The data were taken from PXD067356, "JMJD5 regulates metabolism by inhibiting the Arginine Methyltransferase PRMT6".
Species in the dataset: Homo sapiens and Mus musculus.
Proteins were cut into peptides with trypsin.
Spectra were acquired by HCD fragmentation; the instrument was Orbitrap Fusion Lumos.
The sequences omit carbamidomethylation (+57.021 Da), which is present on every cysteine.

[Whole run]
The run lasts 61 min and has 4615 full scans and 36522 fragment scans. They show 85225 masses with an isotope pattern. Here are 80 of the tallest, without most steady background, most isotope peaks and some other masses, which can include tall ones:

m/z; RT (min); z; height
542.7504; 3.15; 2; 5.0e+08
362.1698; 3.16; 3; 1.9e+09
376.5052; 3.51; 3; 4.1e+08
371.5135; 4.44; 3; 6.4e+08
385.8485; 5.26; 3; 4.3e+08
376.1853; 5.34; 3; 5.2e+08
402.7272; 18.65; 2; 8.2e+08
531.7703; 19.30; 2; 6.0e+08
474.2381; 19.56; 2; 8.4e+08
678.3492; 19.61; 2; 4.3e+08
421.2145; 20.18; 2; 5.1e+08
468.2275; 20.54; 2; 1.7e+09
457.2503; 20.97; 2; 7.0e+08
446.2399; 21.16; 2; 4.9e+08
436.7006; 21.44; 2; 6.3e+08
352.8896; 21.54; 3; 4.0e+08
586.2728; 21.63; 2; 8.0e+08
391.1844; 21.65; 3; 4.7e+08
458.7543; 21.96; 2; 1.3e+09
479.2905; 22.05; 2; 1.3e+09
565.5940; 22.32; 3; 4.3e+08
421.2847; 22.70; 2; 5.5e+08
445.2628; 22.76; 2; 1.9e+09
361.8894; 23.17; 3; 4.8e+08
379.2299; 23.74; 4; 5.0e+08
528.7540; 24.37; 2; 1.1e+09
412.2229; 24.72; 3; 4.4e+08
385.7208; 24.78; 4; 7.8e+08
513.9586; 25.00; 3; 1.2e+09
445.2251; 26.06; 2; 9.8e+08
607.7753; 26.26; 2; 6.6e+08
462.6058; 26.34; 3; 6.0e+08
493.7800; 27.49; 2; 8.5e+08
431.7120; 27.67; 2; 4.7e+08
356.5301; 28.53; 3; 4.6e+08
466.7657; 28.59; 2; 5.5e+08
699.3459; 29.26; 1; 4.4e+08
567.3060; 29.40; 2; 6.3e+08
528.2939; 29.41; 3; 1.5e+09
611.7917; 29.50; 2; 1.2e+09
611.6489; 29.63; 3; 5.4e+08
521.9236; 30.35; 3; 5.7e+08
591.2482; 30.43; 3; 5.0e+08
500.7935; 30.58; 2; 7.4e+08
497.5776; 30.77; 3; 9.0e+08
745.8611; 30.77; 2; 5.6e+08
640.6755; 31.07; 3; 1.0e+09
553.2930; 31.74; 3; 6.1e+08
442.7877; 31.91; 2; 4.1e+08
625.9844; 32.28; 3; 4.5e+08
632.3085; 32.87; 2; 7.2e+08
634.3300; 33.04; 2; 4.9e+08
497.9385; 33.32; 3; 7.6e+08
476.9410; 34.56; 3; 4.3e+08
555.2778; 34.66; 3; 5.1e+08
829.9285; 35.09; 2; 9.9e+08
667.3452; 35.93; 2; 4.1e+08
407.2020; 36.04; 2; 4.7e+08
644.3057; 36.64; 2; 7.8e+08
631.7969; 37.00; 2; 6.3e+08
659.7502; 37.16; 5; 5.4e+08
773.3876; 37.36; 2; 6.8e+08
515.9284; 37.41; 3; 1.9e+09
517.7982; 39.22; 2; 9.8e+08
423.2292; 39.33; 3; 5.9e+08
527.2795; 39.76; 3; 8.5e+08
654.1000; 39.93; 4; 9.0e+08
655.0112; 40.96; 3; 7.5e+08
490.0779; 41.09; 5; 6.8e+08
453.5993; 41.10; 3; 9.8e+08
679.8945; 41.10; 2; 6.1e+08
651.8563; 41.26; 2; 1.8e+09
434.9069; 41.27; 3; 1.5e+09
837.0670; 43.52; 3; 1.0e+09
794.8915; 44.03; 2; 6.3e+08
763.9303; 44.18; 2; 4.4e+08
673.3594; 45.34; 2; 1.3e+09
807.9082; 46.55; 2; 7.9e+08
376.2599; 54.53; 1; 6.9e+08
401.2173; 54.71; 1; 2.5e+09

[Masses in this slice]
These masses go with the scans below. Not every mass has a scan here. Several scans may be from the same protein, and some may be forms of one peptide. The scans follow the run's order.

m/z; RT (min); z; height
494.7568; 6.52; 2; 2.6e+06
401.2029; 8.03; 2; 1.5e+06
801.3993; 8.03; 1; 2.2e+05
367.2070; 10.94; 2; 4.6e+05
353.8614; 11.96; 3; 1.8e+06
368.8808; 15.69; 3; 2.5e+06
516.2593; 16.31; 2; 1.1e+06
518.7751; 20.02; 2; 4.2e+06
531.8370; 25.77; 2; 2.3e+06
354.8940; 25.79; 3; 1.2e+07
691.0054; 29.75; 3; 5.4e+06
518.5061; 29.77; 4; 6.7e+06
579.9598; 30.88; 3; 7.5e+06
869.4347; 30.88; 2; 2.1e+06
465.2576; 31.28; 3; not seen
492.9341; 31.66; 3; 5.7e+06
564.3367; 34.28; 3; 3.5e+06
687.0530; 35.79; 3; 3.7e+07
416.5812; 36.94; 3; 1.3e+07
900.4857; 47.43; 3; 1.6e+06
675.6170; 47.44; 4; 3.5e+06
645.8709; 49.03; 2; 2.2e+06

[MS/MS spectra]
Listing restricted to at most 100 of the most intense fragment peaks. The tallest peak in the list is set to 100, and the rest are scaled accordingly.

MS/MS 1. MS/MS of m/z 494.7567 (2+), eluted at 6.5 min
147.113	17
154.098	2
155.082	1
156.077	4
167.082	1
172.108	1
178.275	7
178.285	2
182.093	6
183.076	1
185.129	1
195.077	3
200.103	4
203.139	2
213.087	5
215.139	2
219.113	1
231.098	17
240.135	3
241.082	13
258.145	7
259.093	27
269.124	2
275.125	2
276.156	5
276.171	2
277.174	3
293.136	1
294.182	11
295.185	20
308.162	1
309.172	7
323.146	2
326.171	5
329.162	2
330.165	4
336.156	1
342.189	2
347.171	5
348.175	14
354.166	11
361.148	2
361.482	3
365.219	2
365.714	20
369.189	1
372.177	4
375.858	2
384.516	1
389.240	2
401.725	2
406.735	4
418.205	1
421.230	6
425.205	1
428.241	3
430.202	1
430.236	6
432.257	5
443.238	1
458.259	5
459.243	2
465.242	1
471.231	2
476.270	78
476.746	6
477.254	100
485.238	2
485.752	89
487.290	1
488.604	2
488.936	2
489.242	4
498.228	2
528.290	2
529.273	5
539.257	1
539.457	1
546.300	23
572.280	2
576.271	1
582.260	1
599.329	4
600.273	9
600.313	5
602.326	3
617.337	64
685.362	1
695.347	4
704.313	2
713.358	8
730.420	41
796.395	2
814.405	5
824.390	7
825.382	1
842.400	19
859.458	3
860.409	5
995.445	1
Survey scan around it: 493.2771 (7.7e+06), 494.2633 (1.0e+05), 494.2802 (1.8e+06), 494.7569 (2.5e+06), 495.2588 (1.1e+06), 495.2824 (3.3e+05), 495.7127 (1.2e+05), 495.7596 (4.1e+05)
Ions assigned: 147.113 -> y1, 185.129 -> int(IA), 231.098 -> a2, 241.082 -> b2-H2O, 258.145 -> y2-H2O, 259.093 -> b2, 276.156 -> y2, 309.172 -> y5 2+, 342.189 -> int(ANR), 348.175 -> b6-H2O 2+, 354.166 -> b3-H2O, 365.714 -> y6 2+, 372.177 -> b3, 421.230 -> y7-H2O 2+, 425.205 -> b4-H2O, 430.236 -> y7 2+, 432.257 -> y3, 471.231 -> int(ANRE), 485.752 -> precursor-H2O 2+, 528.290 -> y4-H2O, 529.273 -> y4-NH3, 546.300 -> y4, 599.329 -> y5-H2O, 600.313 -> y5-NH3, 617.337 -> y5, 685.362 -> a6, 695.347 -> b6-H2O, 713.358 -> b6, 730.420 -> y6, 814.405 -> a7, 824.390 -> b7-H2O, 825.382 -> b7-NH3, 842.400 -> b7, 859.458 -> y7
Suggested sequence: EEIANREK
Conf.: high

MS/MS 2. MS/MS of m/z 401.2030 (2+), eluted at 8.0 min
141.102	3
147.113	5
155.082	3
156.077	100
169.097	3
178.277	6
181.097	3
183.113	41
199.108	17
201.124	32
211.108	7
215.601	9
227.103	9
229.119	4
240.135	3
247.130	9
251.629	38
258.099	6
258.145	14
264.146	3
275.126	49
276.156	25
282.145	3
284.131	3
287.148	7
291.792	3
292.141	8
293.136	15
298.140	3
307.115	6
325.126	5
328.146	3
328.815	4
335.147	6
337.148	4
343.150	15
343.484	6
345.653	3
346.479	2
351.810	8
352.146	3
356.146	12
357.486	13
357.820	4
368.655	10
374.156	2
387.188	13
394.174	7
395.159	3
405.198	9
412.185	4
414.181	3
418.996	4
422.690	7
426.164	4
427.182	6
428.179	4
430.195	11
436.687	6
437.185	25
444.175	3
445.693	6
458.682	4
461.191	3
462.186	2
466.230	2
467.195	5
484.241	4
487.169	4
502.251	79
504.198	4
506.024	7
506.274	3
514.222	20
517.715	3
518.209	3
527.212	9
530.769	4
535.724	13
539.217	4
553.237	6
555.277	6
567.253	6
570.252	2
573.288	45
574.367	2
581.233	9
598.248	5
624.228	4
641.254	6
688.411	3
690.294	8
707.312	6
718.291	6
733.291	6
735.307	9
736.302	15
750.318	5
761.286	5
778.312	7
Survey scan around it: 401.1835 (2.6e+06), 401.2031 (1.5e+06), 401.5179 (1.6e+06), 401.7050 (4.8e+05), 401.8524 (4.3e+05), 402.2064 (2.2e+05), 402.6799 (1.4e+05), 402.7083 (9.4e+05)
Ions assigned: 147.113 -> y1, 201.124 -> a2, 211.108 -> b2-H2O, 229.119 -> b2, 251.629 -> y4 2+, 258.145 -> y2-H2O, 276.156 -> y2, 282.145 -> b3-H2O, 287.148 -> y5 2+, 298.140 -> int(APE), 356.146 -> int(PEE), 387.188 -> y3-H2O, 405.198 -> y3, 427.182 -> int(APEE), 484.241 -> y4-H2O, 502.251 -> y4, 555.277 -> y5-H2O, 573.288 -> y5
Suggested sequence: EVAPEEK
Conf.: fairly high

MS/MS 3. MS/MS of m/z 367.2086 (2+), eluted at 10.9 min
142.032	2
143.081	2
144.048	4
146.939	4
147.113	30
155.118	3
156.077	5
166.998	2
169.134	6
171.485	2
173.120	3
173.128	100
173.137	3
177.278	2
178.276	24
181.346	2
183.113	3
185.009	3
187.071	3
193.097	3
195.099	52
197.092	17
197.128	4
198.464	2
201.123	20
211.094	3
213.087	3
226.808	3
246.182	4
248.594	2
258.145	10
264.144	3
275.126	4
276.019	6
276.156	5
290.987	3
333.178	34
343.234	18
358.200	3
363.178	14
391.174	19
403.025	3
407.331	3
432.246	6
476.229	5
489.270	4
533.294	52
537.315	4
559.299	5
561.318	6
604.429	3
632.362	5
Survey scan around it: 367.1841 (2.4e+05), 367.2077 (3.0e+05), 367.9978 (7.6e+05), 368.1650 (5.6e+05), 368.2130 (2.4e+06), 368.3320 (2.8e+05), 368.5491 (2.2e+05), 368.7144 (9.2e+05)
Ions assigned: 147.113 -> y1, 173.128 -> a2, 183.113 -> b2-H2O, 187.071 -> int(GE), 201.123 -> b2, 258.145 -> y2-H2O, 276.156 -> y2, 333.178 -> y3, 358.200 -> precursor-H2O 2+, 432.246 -> y4, 533.294 -> y5, 632.362 -> y6
Suggested sequence: TVTVGEK
Conf.: high

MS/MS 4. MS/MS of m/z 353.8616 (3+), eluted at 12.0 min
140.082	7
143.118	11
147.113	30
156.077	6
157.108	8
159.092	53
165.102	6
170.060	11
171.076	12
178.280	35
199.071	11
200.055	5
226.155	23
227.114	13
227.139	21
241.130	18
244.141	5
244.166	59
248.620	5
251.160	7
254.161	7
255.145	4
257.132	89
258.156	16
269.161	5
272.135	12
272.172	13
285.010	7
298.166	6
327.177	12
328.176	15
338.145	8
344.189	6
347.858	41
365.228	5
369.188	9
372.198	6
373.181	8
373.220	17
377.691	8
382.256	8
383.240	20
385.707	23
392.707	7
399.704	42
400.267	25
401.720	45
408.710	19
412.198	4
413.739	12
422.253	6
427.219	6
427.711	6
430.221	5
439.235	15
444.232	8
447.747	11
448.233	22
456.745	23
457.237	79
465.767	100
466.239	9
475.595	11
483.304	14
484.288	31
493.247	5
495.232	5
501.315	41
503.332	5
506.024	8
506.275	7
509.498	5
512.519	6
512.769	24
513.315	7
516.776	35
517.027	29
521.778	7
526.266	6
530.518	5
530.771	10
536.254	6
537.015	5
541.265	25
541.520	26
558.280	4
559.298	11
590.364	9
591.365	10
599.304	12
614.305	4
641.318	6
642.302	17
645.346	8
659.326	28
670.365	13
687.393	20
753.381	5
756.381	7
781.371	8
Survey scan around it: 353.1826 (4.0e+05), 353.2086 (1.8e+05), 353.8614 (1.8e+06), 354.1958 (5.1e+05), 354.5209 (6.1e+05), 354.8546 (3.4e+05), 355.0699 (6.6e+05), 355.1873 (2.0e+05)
Ions assigned: 147.113 -> y1, 159.092 -> W immonium, 199.071 -> b2-H2O, 226.155 -> y2-H2O, 227.139 -> y2-NH3, 244.141 -> int(SR), 244.166 -> y2, 251.160 -> y4 2+, 254.161 -> int(RP), 258.156 -> int(TR), 347.858 -> precursor-H2O 3+, 373.181 -> b3, 382.256 -> y3-H2O, 383.240 -> y3-NH3, 399.704 -> b6-H2O 2+, 400.267 -> y3, 408.710 -> b6 2+, 413.739 -> y6-NH3 2+, 422.253 -> y6 2+, 430.221 -> int(SRW), 444.232 -> int(RWT), 448.233 -> b7-H2O 2+, 457.237 -> b7 2+, 465.767 -> y7 2+, 483.304 -> y4-H2O, 484.288 -> y4-NH3, 501.315 -> y4, 642.302 -> b5-H2O, 670.365 -> y5-NH3, 687.393 -> y5
Suggested sequence: ESRWTRPK
Conf.: high

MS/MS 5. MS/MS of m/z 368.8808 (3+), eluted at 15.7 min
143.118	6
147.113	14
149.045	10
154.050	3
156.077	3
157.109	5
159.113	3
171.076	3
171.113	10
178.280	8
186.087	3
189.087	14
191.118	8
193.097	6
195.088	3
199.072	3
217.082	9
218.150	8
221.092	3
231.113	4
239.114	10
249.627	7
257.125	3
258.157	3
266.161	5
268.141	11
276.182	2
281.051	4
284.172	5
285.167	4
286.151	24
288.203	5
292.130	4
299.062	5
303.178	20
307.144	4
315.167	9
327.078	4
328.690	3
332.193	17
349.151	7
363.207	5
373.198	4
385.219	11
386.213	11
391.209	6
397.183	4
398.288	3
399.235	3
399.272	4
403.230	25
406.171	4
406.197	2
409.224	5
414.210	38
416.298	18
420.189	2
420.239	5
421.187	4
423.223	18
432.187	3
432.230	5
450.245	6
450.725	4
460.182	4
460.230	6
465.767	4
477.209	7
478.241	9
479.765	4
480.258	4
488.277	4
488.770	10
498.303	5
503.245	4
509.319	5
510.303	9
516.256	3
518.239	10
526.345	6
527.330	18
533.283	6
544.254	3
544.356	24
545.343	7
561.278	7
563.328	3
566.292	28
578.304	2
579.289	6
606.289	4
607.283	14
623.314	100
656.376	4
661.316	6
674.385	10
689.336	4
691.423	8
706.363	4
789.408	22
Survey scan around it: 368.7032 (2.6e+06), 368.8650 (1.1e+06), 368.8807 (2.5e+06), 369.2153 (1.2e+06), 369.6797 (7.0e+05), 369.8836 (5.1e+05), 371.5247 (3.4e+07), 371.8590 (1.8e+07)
Ions assigned: 147.113 -> y1, 258.157 -> a2, 268.141 -> b2-H2O, 286.151 -> b2, 363.207 -> precursor-NH3 3+, 386.213 -> a3, 397.183 -> b3-NH3, 398.288 -> y3-H2O, 399.272 -> y3-NH3, 414.210 -> b3, 416.298 -> y3, 423.223 -> b6 2+, 479.765 -> b7 2+, 526.345 -> y4-H2O, 527.330 -> y4-NH3, 533.283 -> a4, 544.254 -> b4-NH3, 544.356 -> y4, 561.278 -> b4, 689.336 -> b5, 691.423 -> y5
Suggested sequence: REQFQRLK
Conf.: high

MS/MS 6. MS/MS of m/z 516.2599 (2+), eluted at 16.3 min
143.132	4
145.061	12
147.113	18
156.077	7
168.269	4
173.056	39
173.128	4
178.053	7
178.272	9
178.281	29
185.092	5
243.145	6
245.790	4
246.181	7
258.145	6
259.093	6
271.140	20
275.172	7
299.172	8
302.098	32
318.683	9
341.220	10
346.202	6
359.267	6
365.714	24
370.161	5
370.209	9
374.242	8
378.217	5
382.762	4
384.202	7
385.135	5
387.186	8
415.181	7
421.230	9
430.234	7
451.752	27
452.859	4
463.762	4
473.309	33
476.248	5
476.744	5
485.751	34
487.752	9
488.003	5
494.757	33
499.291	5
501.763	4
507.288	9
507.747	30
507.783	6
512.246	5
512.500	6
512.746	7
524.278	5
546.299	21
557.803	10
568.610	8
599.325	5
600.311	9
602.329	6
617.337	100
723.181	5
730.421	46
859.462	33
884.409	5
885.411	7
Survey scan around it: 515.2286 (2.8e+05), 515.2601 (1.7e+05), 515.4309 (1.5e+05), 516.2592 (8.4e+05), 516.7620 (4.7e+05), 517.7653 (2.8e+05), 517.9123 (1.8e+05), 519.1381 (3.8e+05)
Compared with scan 1, the neutral mass is about 43.01 Da heavier. Shared peaks include that scan's y1, y4, y5, y6, y6 2+, y7 and y7 2+. Shifted by that mass: scan 1's b2 to 302.098, b3 to 415.181, b7 to 885.411.
Ions assigned: 145.061 -> a1, 147.113 -> y1, 173.056 -> b1, 258.145 -> y2-H2O, 299.172 -> int(IAN), 302.098 -> b2, 365.714 -> y6 2+, 387.186 -> a3, 415.181 -> b3, 421.230 -> y7-H2O 2+, 430.234 -> y7 2+, 507.747 -> precursor-NH3 2+, 546.299 -> y4, 599.325 -> y5-H2O, 600.311 -> y5-NH3, 617.337 -> y5, 730.421 -> y6, 859.462 -> y7, 885.411 -> b7
Suggested sequence: (+43.01)-EEIANREK
Conf.: fairly high

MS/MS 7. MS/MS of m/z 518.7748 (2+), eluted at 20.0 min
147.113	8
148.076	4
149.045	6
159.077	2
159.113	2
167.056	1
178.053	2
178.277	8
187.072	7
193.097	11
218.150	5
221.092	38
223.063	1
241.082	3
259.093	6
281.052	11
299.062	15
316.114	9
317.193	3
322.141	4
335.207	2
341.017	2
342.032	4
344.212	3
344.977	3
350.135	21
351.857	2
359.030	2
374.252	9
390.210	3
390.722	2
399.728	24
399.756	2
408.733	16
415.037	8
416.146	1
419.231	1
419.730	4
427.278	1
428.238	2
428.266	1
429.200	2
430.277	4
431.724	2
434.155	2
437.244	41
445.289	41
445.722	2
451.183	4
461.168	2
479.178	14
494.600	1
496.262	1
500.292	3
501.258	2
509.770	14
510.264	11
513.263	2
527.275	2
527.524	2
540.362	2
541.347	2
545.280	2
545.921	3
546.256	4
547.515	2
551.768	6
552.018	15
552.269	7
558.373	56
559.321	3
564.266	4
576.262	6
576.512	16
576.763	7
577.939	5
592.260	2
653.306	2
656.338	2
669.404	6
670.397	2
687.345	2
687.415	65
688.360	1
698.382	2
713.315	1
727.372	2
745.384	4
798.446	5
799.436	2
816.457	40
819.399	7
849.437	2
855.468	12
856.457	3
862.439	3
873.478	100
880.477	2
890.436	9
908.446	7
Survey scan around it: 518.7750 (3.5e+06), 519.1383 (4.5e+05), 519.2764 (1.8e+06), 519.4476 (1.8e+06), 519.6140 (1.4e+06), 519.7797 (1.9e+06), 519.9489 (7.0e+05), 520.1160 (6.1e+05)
Ions assigned: 147.113 -> y1, 159.077 -> int(GE-CO), 187.072 -> int(GE), 193.097 -> a2, 218.150 -> y2, 221.092 -> b2, 241.082 -> int(EE-H2O), 259.093 -> int(EE), 316.114 -> int(GEE), 322.141 -> a3, 335.207 -> y6-H2O 2+, 344.212 -> y6 2+, 350.135 -> b3, 374.252 -> y3, 399.728 -> y7-H2O 2+, 408.733 -> y7 2+, 427.278 -> y4-H2O, 428.238 -> y8-H2O 2+, 428.266 -> y4-NH3, 429.200 -> int(GEEL), 437.244 -> y8 2+, 445.289 -> y4, 445.722 -> b8 2+, 451.183 -> a4, 461.168 -> b4-H2O, 479.178 -> b4, 509.770 -> precursor-H2O 2+, 510.264 -> precursor-NH3 2+, 541.347 -> y5-NH3, 558.373 -> y5, 564.266 -> a5, 592.260 -> b5, 669.404 -> y6-H2O, 687.415 -> y6, 798.446 -> y7-H2O, 799.436 -> y7-NH3, 816.457 -> y7, 819.399 -> b7, 855.468 -> y8-H2O, 856.457 -> y8-NH3, 862.439 -> a8, 873.478 -> y8, 890.436 -> b8
Suggested sequence: YGEELARAK
Conf.: high

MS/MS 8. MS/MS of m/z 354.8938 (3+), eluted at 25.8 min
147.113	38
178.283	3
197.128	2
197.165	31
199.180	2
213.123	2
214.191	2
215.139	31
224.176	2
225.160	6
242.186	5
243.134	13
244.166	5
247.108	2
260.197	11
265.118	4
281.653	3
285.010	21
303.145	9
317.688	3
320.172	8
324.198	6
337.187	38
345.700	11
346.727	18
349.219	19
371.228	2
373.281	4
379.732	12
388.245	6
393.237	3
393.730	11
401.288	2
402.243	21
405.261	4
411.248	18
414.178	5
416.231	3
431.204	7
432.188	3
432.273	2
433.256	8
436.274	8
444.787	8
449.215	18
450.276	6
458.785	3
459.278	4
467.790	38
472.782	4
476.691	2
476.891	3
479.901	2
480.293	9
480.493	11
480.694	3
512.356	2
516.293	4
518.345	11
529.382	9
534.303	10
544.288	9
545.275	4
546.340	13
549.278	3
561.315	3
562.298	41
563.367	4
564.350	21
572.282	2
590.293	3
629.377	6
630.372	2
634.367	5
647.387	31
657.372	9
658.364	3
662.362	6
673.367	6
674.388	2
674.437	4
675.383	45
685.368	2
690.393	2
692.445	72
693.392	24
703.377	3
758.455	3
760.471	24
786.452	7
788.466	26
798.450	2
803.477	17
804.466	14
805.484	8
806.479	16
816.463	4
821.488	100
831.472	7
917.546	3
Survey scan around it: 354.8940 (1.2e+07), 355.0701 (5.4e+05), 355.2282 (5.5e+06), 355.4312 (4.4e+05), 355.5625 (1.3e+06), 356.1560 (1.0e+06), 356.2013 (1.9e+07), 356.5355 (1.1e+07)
Ions assigned: 147.113 -> y1, 214.191 -> a2, 215.139 -> int(IE-CO), 224.176 -> b2-H2O, 225.160 -> b2-NH3, 242.186 -> b2, 243.134 -> int(IE), 260.197 -> y2, 320.172 -> int(YR), 337.187 -> b5-NH3 2+, 345.700 -> b5 2+, 346.727 -> y5 2+, 349.219 -> precursor-NH3 3+, 371.228 -> b3, 373.281 -> y3, 393.237 -> b6-H2O 2+, 393.730 -> b6-NH3 2+, 402.243 -> b6 2+, 411.248 -> y6 2+, 431.204 -> int(EYR-H2O), 433.256 -> int(YRL), 449.215 -> int(EYR), 450.276 -> b7-NH3 2+, 458.785 -> b7 2+, 459.278 -> y7-NH3 2+, 467.790 -> y7 2+, 512.356 -> y4-NH3, 529.382 -> y4, 546.340 -> int(YRLL), 562.298 -> int(IEYR), 673.367 -> b5-NH3, 690.393 -> b5, 692.445 -> y5, 786.452 -> b6-NH3, 803.477 -> b6, 804.466 -> y6-NH3, 821.488 -> y6, 917.546 -> y7-NH3
Suggested sequence: KIEYRLLK
Conf.: high

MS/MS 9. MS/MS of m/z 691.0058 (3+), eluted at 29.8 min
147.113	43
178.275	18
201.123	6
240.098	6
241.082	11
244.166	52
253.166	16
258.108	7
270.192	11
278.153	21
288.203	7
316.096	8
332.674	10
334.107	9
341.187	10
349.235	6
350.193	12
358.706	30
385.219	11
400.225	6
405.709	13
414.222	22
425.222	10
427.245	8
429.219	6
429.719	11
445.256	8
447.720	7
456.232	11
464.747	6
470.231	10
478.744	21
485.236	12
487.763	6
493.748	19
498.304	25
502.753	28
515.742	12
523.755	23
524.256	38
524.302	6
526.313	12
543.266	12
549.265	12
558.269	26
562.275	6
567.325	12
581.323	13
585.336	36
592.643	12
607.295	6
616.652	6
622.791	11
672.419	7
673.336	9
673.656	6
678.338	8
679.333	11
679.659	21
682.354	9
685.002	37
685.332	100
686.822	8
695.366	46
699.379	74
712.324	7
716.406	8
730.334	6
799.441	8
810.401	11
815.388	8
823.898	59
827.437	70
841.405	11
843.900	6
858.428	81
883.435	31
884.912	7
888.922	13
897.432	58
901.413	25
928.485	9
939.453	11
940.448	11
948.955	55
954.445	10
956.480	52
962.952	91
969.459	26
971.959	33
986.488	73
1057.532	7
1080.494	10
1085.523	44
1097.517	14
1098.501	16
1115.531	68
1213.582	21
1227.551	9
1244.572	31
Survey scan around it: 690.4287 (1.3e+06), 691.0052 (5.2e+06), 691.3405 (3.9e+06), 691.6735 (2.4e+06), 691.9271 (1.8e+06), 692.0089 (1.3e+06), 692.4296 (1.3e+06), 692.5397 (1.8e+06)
Ions assigned: 147.113 -> y1, 201.123 -> int(LS), 240.098 -> int(QE-H2O), 253.166 -> b2-NH3, 258.108 -> int(QE), 270.192 -> b2, 278.153 -> y2, 341.187 -> b6-H2O 2+, 350.193 -> b6 2+, 385.219 -> b3, 405.709 -> b7-NH3 2+, 414.222 -> b7 2+, 425.222 -> y3, 429.719 -> y6 2+, 470.231 -> b8-NH3 2+, 478.744 -> b8 2+, 485.236 -> y7-NH3 2+, 493.748 -> y7 2+, 498.304 -> b4, 543.266 -> b9 2+, 549.265 -> y8-H2O 2+, 558.269 -> y8 2+, 562.275 -> int(QYNR), 567.325 -> b5-H2O, 581.323 -> y4, 585.336 -> b5, 607.295 -> b10 2+, 622.791 -> y9 2+, 678.338 -> y5-NH3, 682.354 -> b6-NH3, 685.002 -> precursor-H2O 3+, 685.332 -> precursor-NH3 3+, 686.822 -> y10 2+, 695.366 -> y5, 699.379 -> b6, 799.441 -> a7, 815.388 -> b13-NH3 2+, 823.898 -> b13 2+, 827.437 -> b7, 841.405 -> y6-NH3, 843.900 -> y13 2+, 858.428 -> y6, 888.922 -> b14-NH3 2+, 897.432 -> b14 2+, 901.413 -> y14 2+, 928.485 -> a8, 939.453 -> b8-NH3, 940.448 -> b8-NH3 13C, 954.445 -> b15-NH3 2+, 956.480 -> b8, 962.952 -> b15 2+, 969.459 -> y7-NH3, 986.488 -> y7, 1057.532 -> a9, 1085.523 -> b9, 1097.517 -> y8-H2O, 1098.501 -> y8-NH3, 1115.531 -> y8, 1213.582 -> b10, 1227.551 -> y9-NH3, 1244.572 -> y9
Suggested sequence: IRDLSNQEEQYNRFMK
Conf.: high

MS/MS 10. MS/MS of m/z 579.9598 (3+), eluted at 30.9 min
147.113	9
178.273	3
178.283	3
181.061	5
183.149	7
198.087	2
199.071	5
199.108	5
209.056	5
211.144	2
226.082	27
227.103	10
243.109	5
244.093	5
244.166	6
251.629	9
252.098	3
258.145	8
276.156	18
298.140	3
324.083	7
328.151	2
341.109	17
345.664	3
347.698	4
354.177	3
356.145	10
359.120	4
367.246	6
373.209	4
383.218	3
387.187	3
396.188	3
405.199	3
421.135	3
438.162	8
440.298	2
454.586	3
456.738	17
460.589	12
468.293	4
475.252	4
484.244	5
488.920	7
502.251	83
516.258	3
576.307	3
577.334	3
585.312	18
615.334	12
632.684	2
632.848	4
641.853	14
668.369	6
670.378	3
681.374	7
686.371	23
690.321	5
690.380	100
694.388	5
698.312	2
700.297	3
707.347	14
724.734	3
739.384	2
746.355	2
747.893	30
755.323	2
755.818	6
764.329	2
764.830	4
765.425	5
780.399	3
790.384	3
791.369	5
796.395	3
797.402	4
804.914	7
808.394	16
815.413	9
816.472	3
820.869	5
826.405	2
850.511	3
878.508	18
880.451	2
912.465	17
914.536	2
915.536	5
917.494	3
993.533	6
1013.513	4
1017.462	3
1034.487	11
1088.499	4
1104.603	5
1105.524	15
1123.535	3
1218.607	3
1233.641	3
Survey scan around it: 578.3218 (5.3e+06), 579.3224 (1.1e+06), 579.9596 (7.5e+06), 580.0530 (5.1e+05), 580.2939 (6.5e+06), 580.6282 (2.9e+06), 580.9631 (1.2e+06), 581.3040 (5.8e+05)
Ions assigned: 147.113 -> y1, 183.149 -> int(PL-CO), 199.108 -> int(TP), 211.144 -> int(PL), 226.082 -> b2-H2O, 227.103 -> int(PE), 244.093 -> b2, 251.629 -> y4 2+, 258.145 -> y2-H2O, 276.156 -> y2, 298.140 -> int(PEA), 328.151 -> int(TPE), 341.109 -> b3-H2O, 354.177 -> b6-H2O 2+, 356.145 -> int(PEE), 359.120 -> b3, 367.246 -> int(PLR), 387.187 -> y3-H2O, 405.199 -> y3, 438.162 -> b4-H2O, 456.738 -> y8 2+, 460.589 -> y12 3+, 468.293 -> int(PLRT), 484.244 -> y4-H2O, 502.251 -> y4, 576.307 -> y10-H2O 2+, 585.312 -> y10 2+, 615.334 -> y5, 632.848 -> y11-H2O 2+, 641.853 -> y11 2+, 681.374 -> y12-H2O 2+, 686.371 -> y6, 690.380 -> y12 2+, 694.388 -> int(PLRTPE), 707.347 -> b6-H2O, 739.384 -> y13-NH3 2+, 747.893 -> y13 2+, 797.402 -> y7-H2O, 804.914 -> y14 2+, 808.394 -> b7-H2O, 815.413 -> y7, 826.405 -> b7, 912.465 -> y8, 1013.513 -> y9, 1034.487 -> b9-H2O, 1105.524 -> b10-H2O, 1123.535 -> b10, 1218.607 -> b11-H2O
Suggested sequence: ENDPLRTPEALPEEK
Conf.: high

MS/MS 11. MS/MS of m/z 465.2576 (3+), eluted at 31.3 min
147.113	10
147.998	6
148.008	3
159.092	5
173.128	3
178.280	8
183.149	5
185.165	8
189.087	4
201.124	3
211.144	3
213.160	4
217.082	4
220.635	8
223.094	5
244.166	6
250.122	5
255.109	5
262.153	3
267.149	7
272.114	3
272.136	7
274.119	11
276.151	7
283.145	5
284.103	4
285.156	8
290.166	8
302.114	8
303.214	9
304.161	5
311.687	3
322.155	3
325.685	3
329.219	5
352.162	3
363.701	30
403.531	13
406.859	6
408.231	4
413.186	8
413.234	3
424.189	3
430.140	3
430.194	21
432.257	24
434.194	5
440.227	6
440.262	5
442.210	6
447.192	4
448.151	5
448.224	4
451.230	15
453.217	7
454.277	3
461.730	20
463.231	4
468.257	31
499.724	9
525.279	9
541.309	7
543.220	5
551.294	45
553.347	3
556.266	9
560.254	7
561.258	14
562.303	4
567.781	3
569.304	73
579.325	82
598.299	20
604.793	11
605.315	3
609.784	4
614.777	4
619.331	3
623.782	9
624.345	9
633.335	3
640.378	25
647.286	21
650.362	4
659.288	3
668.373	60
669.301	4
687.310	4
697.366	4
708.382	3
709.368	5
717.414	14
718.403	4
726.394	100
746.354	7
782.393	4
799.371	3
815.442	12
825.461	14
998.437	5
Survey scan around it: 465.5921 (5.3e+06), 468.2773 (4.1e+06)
Ions assigned: 147.113 -> y1, 173.128 -> int(VT-CO), 201.124 -> int(VT), 255.109 -> b2-NH3, 272.136 -> b2, 276.151 -> b5-H2O 2+, 285.156 -> b5 2+, 290.166 -> y4 2+, 303.214 -> y2, 325.685 -> b6-H2O 2+, 352.162 -> b3-NH3, 363.701 -> y5 2+, 413.234 -> y6 2+, 424.189 -> int(FFE), 432.257 -> y3, 440.262 -> a4, 451.230 -> b4-NH3, 454.277 -> int(RPVT), 468.257 -> b4, 541.309 -> a5, 551.294 -> b5-H2O, 562.303 -> y4-NH3, 569.304 -> b5, 579.325 -> y4, 640.378 -> a6, 650.362 -> b6-H2O, 668.373 -> b6, 708.382 -> y5-H2O, 709.368 -> y5-NH3, 726.394 -> y5, 815.442 -> b7, 825.461 -> y6
Suggested sequence: DRPVTVFFERK
Conf.: high

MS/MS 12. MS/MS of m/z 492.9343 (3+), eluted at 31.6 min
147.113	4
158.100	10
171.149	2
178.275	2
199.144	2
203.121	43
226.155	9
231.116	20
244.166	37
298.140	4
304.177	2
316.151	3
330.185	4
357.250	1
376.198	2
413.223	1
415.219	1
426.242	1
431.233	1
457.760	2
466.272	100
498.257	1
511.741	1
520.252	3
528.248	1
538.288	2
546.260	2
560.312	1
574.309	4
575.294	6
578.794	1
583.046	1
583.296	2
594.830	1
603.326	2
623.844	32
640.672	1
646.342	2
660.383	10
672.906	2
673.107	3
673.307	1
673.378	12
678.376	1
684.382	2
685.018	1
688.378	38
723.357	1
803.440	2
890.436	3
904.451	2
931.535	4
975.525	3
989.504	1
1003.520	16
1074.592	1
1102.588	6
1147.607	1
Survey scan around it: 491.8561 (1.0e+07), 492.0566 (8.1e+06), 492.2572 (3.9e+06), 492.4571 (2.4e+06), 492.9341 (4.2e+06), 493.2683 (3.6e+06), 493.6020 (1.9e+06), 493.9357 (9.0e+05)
Ions assigned: 147.113 -> y1, 171.149 -> int(VV-CO), 199.144 -> int(VV), 203.121 -> a2, 226.155 -> y2-H2O, 231.116 -> b2, 244.166 -> y2, 298.140 -> int(VTD-H2O), 316.151 -> int(VTD), 330.185 -> b3, 357.250 -> y3, 413.223 -> b4-H2O, 415.219 -> int(VVTD), 431.233 -> b4, 457.760 -> y8-NH3 2+, 466.272 -> y8 2+, 528.248 -> b5-H2O, 546.260 -> b5, 574.309 -> y10 2+, 575.294 -> int(PRYSA), 623.844 -> y11 2+, 673.378 -> y12 2+, 678.376 -> y6, 688.378 -> int(PRYSAL), 931.535 -> y8, 1147.607 -> y10
Suggested sequence: MVVTDPRYSALPK
Conf.: high

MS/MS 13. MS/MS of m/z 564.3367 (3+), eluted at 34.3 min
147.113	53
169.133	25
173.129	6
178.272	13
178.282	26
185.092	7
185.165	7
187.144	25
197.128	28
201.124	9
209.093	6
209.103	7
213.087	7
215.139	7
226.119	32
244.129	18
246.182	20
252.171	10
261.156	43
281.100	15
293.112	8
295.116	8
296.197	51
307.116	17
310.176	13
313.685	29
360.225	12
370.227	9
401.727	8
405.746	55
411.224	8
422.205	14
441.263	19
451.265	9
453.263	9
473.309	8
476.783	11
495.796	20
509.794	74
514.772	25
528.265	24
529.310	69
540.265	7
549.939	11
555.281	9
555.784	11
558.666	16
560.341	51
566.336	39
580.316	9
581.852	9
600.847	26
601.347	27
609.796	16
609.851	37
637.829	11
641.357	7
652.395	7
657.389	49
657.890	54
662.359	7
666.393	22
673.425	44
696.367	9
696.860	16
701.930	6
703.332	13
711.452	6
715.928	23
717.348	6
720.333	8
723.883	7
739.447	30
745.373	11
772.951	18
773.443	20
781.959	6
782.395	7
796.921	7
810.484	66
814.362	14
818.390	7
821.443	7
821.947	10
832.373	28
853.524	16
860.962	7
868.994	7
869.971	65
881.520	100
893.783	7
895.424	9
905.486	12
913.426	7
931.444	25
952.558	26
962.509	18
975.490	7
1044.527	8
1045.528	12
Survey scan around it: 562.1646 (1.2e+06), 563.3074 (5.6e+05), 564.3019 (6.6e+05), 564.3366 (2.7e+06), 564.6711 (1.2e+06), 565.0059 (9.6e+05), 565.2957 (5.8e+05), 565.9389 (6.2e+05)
Ions assigned: 147.113 -> y1, 173.129 -> int(SI-CO), 187.144 -> int(IT-CO), 197.128 -> int(IT-H2O), 201.124 -> int(SI), 209.103 -> int(AH), 215.139 -> int(IT), 244.129 -> y2-NH3, 261.156 -> y2, 313.685 -> b6 2+, 360.225 -> y3, 370.227 -> b7 2+, 405.746 -> b8 2+, 441.263 -> b9 2+, 451.265 -> int(HISL), 473.309 -> y4, 476.783 -> y9 2+, 509.794 -> b10 2+, 529.310 -> b5, 558.666 -> precursor-NH3 3+, 560.341 -> y5, 566.336 -> b11 2+, 581.852 -> y11 2+, 600.847 -> b12-H2O 2+, 601.347 -> b12-H2O 2+ 13C, 609.851 -> b12 2+, 657.389 -> b13-H2O 2+, 657.890 -> b13-H2O 2+ 13C, 666.393 -> b13 2+, 673.425 -> y6, 711.452 -> a7, 715.928 -> b14 2+, 739.447 -> b7, 772.951 -> b15 2+, 810.484 -> b8, 853.524 -> a9, 881.520 -> b9, 952.558 -> y9
Suggested sequence: RSITAPLAAHISLVNK
Conf.: high

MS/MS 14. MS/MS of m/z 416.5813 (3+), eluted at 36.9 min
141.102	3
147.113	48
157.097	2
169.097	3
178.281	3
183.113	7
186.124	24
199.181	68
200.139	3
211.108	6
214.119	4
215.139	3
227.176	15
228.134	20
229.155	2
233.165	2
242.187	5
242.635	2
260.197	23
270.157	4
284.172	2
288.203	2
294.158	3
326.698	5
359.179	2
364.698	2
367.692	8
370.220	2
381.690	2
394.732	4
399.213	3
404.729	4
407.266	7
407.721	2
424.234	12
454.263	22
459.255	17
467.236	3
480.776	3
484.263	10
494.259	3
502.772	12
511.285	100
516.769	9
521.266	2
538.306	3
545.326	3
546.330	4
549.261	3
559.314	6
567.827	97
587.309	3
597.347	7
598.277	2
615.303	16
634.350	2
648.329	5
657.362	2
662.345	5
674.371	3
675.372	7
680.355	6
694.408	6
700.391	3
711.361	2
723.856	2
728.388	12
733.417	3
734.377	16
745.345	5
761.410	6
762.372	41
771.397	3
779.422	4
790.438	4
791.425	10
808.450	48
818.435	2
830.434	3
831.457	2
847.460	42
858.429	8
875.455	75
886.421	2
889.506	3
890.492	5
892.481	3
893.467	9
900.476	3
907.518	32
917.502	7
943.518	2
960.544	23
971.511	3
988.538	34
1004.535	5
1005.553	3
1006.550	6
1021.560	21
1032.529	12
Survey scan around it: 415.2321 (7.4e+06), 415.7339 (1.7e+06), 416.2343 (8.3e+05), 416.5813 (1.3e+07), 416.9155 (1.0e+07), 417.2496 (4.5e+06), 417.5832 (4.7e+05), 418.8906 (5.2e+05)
Ions assigned: 147.113 -> y1, 186.124 -> int(NV-CO), 199.181 -> a2, 200.139 -> int(LN-CO), 214.119 -> int(NV), 227.176 -> b2, 228.134 -> int(LN), 242.187 -> y2-H2O, 260.197 -> y2, 370.220 -> int(VNR), 404.729 -> y6 2+, 407.266 -> y3, 454.263 -> y7 2+, 484.263 -> int(NVNR), 502.772 -> y8-NH3 2+, 511.285 -> y8 2+, 538.306 -> y4, 549.261 -> int(NRMF), 559.314 -> y9-NH3 2+, 567.827 -> y9 2+, 694.408 -> y5, 791.425 -> y6-NH3, 808.450 -> y6, 890.492 -> y7-NH3, 907.518 -> y7, 960.544 -> a8, 971.511 -> b8-NH3, 988.538 -> b8, 1004.535 -> y8-NH3, 1021.560 -> y8
Suggested sequence: ILNVNRMFLK
Conf.: high

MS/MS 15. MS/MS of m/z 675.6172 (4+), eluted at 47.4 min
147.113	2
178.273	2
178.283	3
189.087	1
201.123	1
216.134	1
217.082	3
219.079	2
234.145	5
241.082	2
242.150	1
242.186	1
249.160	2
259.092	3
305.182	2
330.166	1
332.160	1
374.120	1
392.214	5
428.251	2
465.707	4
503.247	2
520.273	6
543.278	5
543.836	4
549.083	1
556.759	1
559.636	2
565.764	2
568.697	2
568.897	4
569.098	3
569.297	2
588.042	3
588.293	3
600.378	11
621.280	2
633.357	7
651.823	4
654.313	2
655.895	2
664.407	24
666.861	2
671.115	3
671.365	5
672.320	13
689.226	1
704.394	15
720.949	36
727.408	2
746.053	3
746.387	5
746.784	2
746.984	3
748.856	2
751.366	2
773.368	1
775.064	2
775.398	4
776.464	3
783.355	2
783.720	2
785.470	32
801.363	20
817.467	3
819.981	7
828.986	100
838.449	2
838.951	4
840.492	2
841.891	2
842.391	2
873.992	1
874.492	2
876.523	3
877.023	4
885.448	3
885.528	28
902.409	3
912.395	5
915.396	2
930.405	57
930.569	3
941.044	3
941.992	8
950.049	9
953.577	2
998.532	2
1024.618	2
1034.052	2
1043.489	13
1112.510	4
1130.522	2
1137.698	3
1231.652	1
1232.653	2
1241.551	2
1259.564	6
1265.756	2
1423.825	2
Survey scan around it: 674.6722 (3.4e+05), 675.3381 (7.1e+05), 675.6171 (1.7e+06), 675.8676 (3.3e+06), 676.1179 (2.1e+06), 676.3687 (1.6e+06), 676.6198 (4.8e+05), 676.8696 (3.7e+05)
Ions assigned: 147.113 -> y1, 189.087 -> int(SE-CO), 201.123 -> int(LS), 216.134 -> y2-H2O, 217.082 -> int(SE), 234.145 -> y2, 241.082 -> int(EE-H2O), 242.150 -> int(LQ), 242.186 -> b2, 259.092 -> int(EE), 305.182 -> y3, 330.166 -> int(ELS), 374.120 -> int(EDE), 392.214 -> y4, 428.251 -> b4, 465.707 -> b8 2+, 503.247 -> y5-NH3, 520.273 -> y5, 543.278 -> b5, 543.836 -> y10 2+, 556.759 -> b10-H2O 2+, 565.764 -> b10 2+, 600.378 -> y11 2+, 621.280 -> b11-H2O 2+, 633.357 -> y6, 654.313 -> b6-H2O, 655.895 -> y12-NH3 2+, 664.407 -> y12 2+, 671.115 -> precursor-H2O 4+, 671.365 -> precursor-NH3 4+, 672.320 -> b6, 704.394 -> y7, 720.949 -> y13 2+, 773.368 -> a7, 776.464 -> y14-H2O 2+, 783.355 -> b7-H2O, 785.470 -> y14 2+, 801.363 -> b7, 819.981 -> y15-H2O 2+, 828.986 -> y15 2+, 876.523 -> y16-H2O 2+, 877.023 -> y16-NH3 2+, 885.448 -> b15 2+, 885.528 -> y16 2+, 902.409 -> a8, 912.395 -> b8-H2O, 930.405 -> b8, 930.569 -> y9, 941.044 -> y17-H2O 2+, 941.992 -> b16 2+, 950.049 -> y17 2+, 998.532 -> b17 2+, 1034.052 -> b18 2+, 1043.489 -> b9, 1112.510 -> b10-H2O, 1130.522 -> b10, 1241.551 -> b11-H2O, 1259.564 -> b11
Suggested sequence: KLGEDEEELSELQLRLLALQSASK
Conf.: high

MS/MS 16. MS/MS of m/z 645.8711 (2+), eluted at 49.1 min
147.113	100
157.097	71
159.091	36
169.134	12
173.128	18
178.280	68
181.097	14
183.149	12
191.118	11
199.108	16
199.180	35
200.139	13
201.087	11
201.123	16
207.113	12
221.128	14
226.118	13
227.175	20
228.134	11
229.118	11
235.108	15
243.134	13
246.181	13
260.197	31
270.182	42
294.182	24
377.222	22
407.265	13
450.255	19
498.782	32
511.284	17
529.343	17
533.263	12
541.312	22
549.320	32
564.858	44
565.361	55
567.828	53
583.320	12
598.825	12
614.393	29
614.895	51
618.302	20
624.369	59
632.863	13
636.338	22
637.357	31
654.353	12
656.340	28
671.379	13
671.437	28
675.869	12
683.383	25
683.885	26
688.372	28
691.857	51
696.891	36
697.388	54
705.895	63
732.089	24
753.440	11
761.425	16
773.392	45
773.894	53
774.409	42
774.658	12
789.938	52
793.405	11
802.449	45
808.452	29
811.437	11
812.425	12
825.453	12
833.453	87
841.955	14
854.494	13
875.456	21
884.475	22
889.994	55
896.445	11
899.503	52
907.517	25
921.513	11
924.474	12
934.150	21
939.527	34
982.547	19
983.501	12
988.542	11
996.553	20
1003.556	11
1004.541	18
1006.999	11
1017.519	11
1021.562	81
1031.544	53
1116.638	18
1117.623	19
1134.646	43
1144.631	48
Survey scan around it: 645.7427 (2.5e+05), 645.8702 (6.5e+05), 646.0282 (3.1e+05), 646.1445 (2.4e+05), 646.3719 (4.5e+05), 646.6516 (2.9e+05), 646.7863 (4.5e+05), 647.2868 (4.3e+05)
Against scan 14, this peptide measures about 43.01 Da heavier. Shared peaks include that scan's y1, y2, y3, y6, y7, y8, y8 2+ and y9 2+. Shifted by that mass: that scan's b2 to 270.182, b8 to 1031.544.
Ions assigned: 147.113 -> y1, 157.097 -> b1, 260.197 -> y2, 270.182 -> b2, 377.222 -> b6 2+, 407.265 -> y3, 511.284 -> y8 2+, 567.828 -> y9 2+, 637.357 -> precursor-NH3 2+, 753.440 -> b6, 808.452 -> y6, 884.475 -> b7, 907.517 -> y7, 1003.556 -> a8, 1004.541 -> y8-NH3, 1021.562 -> y8, 1031.544 -> b8, 1116.638 -> a9, 1117.623 -> y9-NH3, 1134.646 -> y9, 1144.631 -> b9
Suggested sequence: (+43.01)-ILNVNRMFLK
Conf.: medium

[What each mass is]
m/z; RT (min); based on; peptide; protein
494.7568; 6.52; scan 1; EEIANREK; ZFC3H1
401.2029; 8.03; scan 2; EVAPEEK; ZFC3H1
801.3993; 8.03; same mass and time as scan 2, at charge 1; EVAPEEK; ZFC3H1
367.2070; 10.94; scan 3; TVTVGEK; MYO9A
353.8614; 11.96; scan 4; ESRWTRPK; PRPF40B
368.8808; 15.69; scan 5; REQFQRLK; TUBGCP6
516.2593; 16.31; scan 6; (+43.01)-EEIANREK; ZFC3H1
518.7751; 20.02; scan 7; YGEELARAK; ZFC3H1
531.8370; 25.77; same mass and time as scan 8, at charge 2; KIEYRLLK; ZFC3H1
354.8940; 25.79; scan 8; KIEYRLLK; ZFC3H1
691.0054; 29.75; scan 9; IRDLSNQEEQYNRFMK; ZFC3H1
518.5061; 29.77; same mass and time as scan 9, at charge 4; IRDLSNQEEQYNRFMK; ZFC3H1
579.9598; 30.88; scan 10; ENDPLRTPEALPEEK; ZFC3H1
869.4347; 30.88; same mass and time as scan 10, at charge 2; ENDPLRTPEALPEEK; ZFC3H1
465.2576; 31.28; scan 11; DRPVTVFFERK; MYO9A
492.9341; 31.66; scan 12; MVVTDPRYSALPK; PRPF40B
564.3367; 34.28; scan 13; RSITAPLAAHISLVNK; TUBGCP6
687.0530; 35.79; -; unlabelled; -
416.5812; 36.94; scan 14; ILNVNRMFLK; ZFC3H1
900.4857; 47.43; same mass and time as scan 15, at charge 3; KLGEDEEELSELQLRLLALQSASK; ZFC3H1
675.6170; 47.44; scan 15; KLGEDEEELSELQLRLLALQSASK; ZFC3H1
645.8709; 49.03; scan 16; (+43.01)-ILNVNRMFLK (uncertain); ZFC3H1, if the peptide is right

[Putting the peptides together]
- Scans 1, 2, 6, 7, 8, 9, 10, 14 and 15: 8 peptides of Zinc finger C3H1 domain-containing protein (ZFC3H1, O60293). These scans cover residues 284-290, 361-384, 475-490, 760-790, 881-890 and 913-921 of its 1989 residues. Scan 16 may belong here too.
- Scans 3 and 11: 2 peptides of Unconventional myosin-IXa (MYO9A, B2RTY4). These scans cover residues 475-481 and 1598-1608 of its 2548 residues.
- Scans 4 and 12: 2 peptides of Pre-mRNA-processing factor 40 homolog B (PRPF40B, Q6NWY9). These scans cover residues 158-165 and 304-316 of its 871 residues.
- Scans 5 and 13: 2 peptides of Gamma-tubulin complex component 6 (TUBGCP6, Q96RT7). These scans cover residues 703-710 and 1486-1501 of its 1819 residues.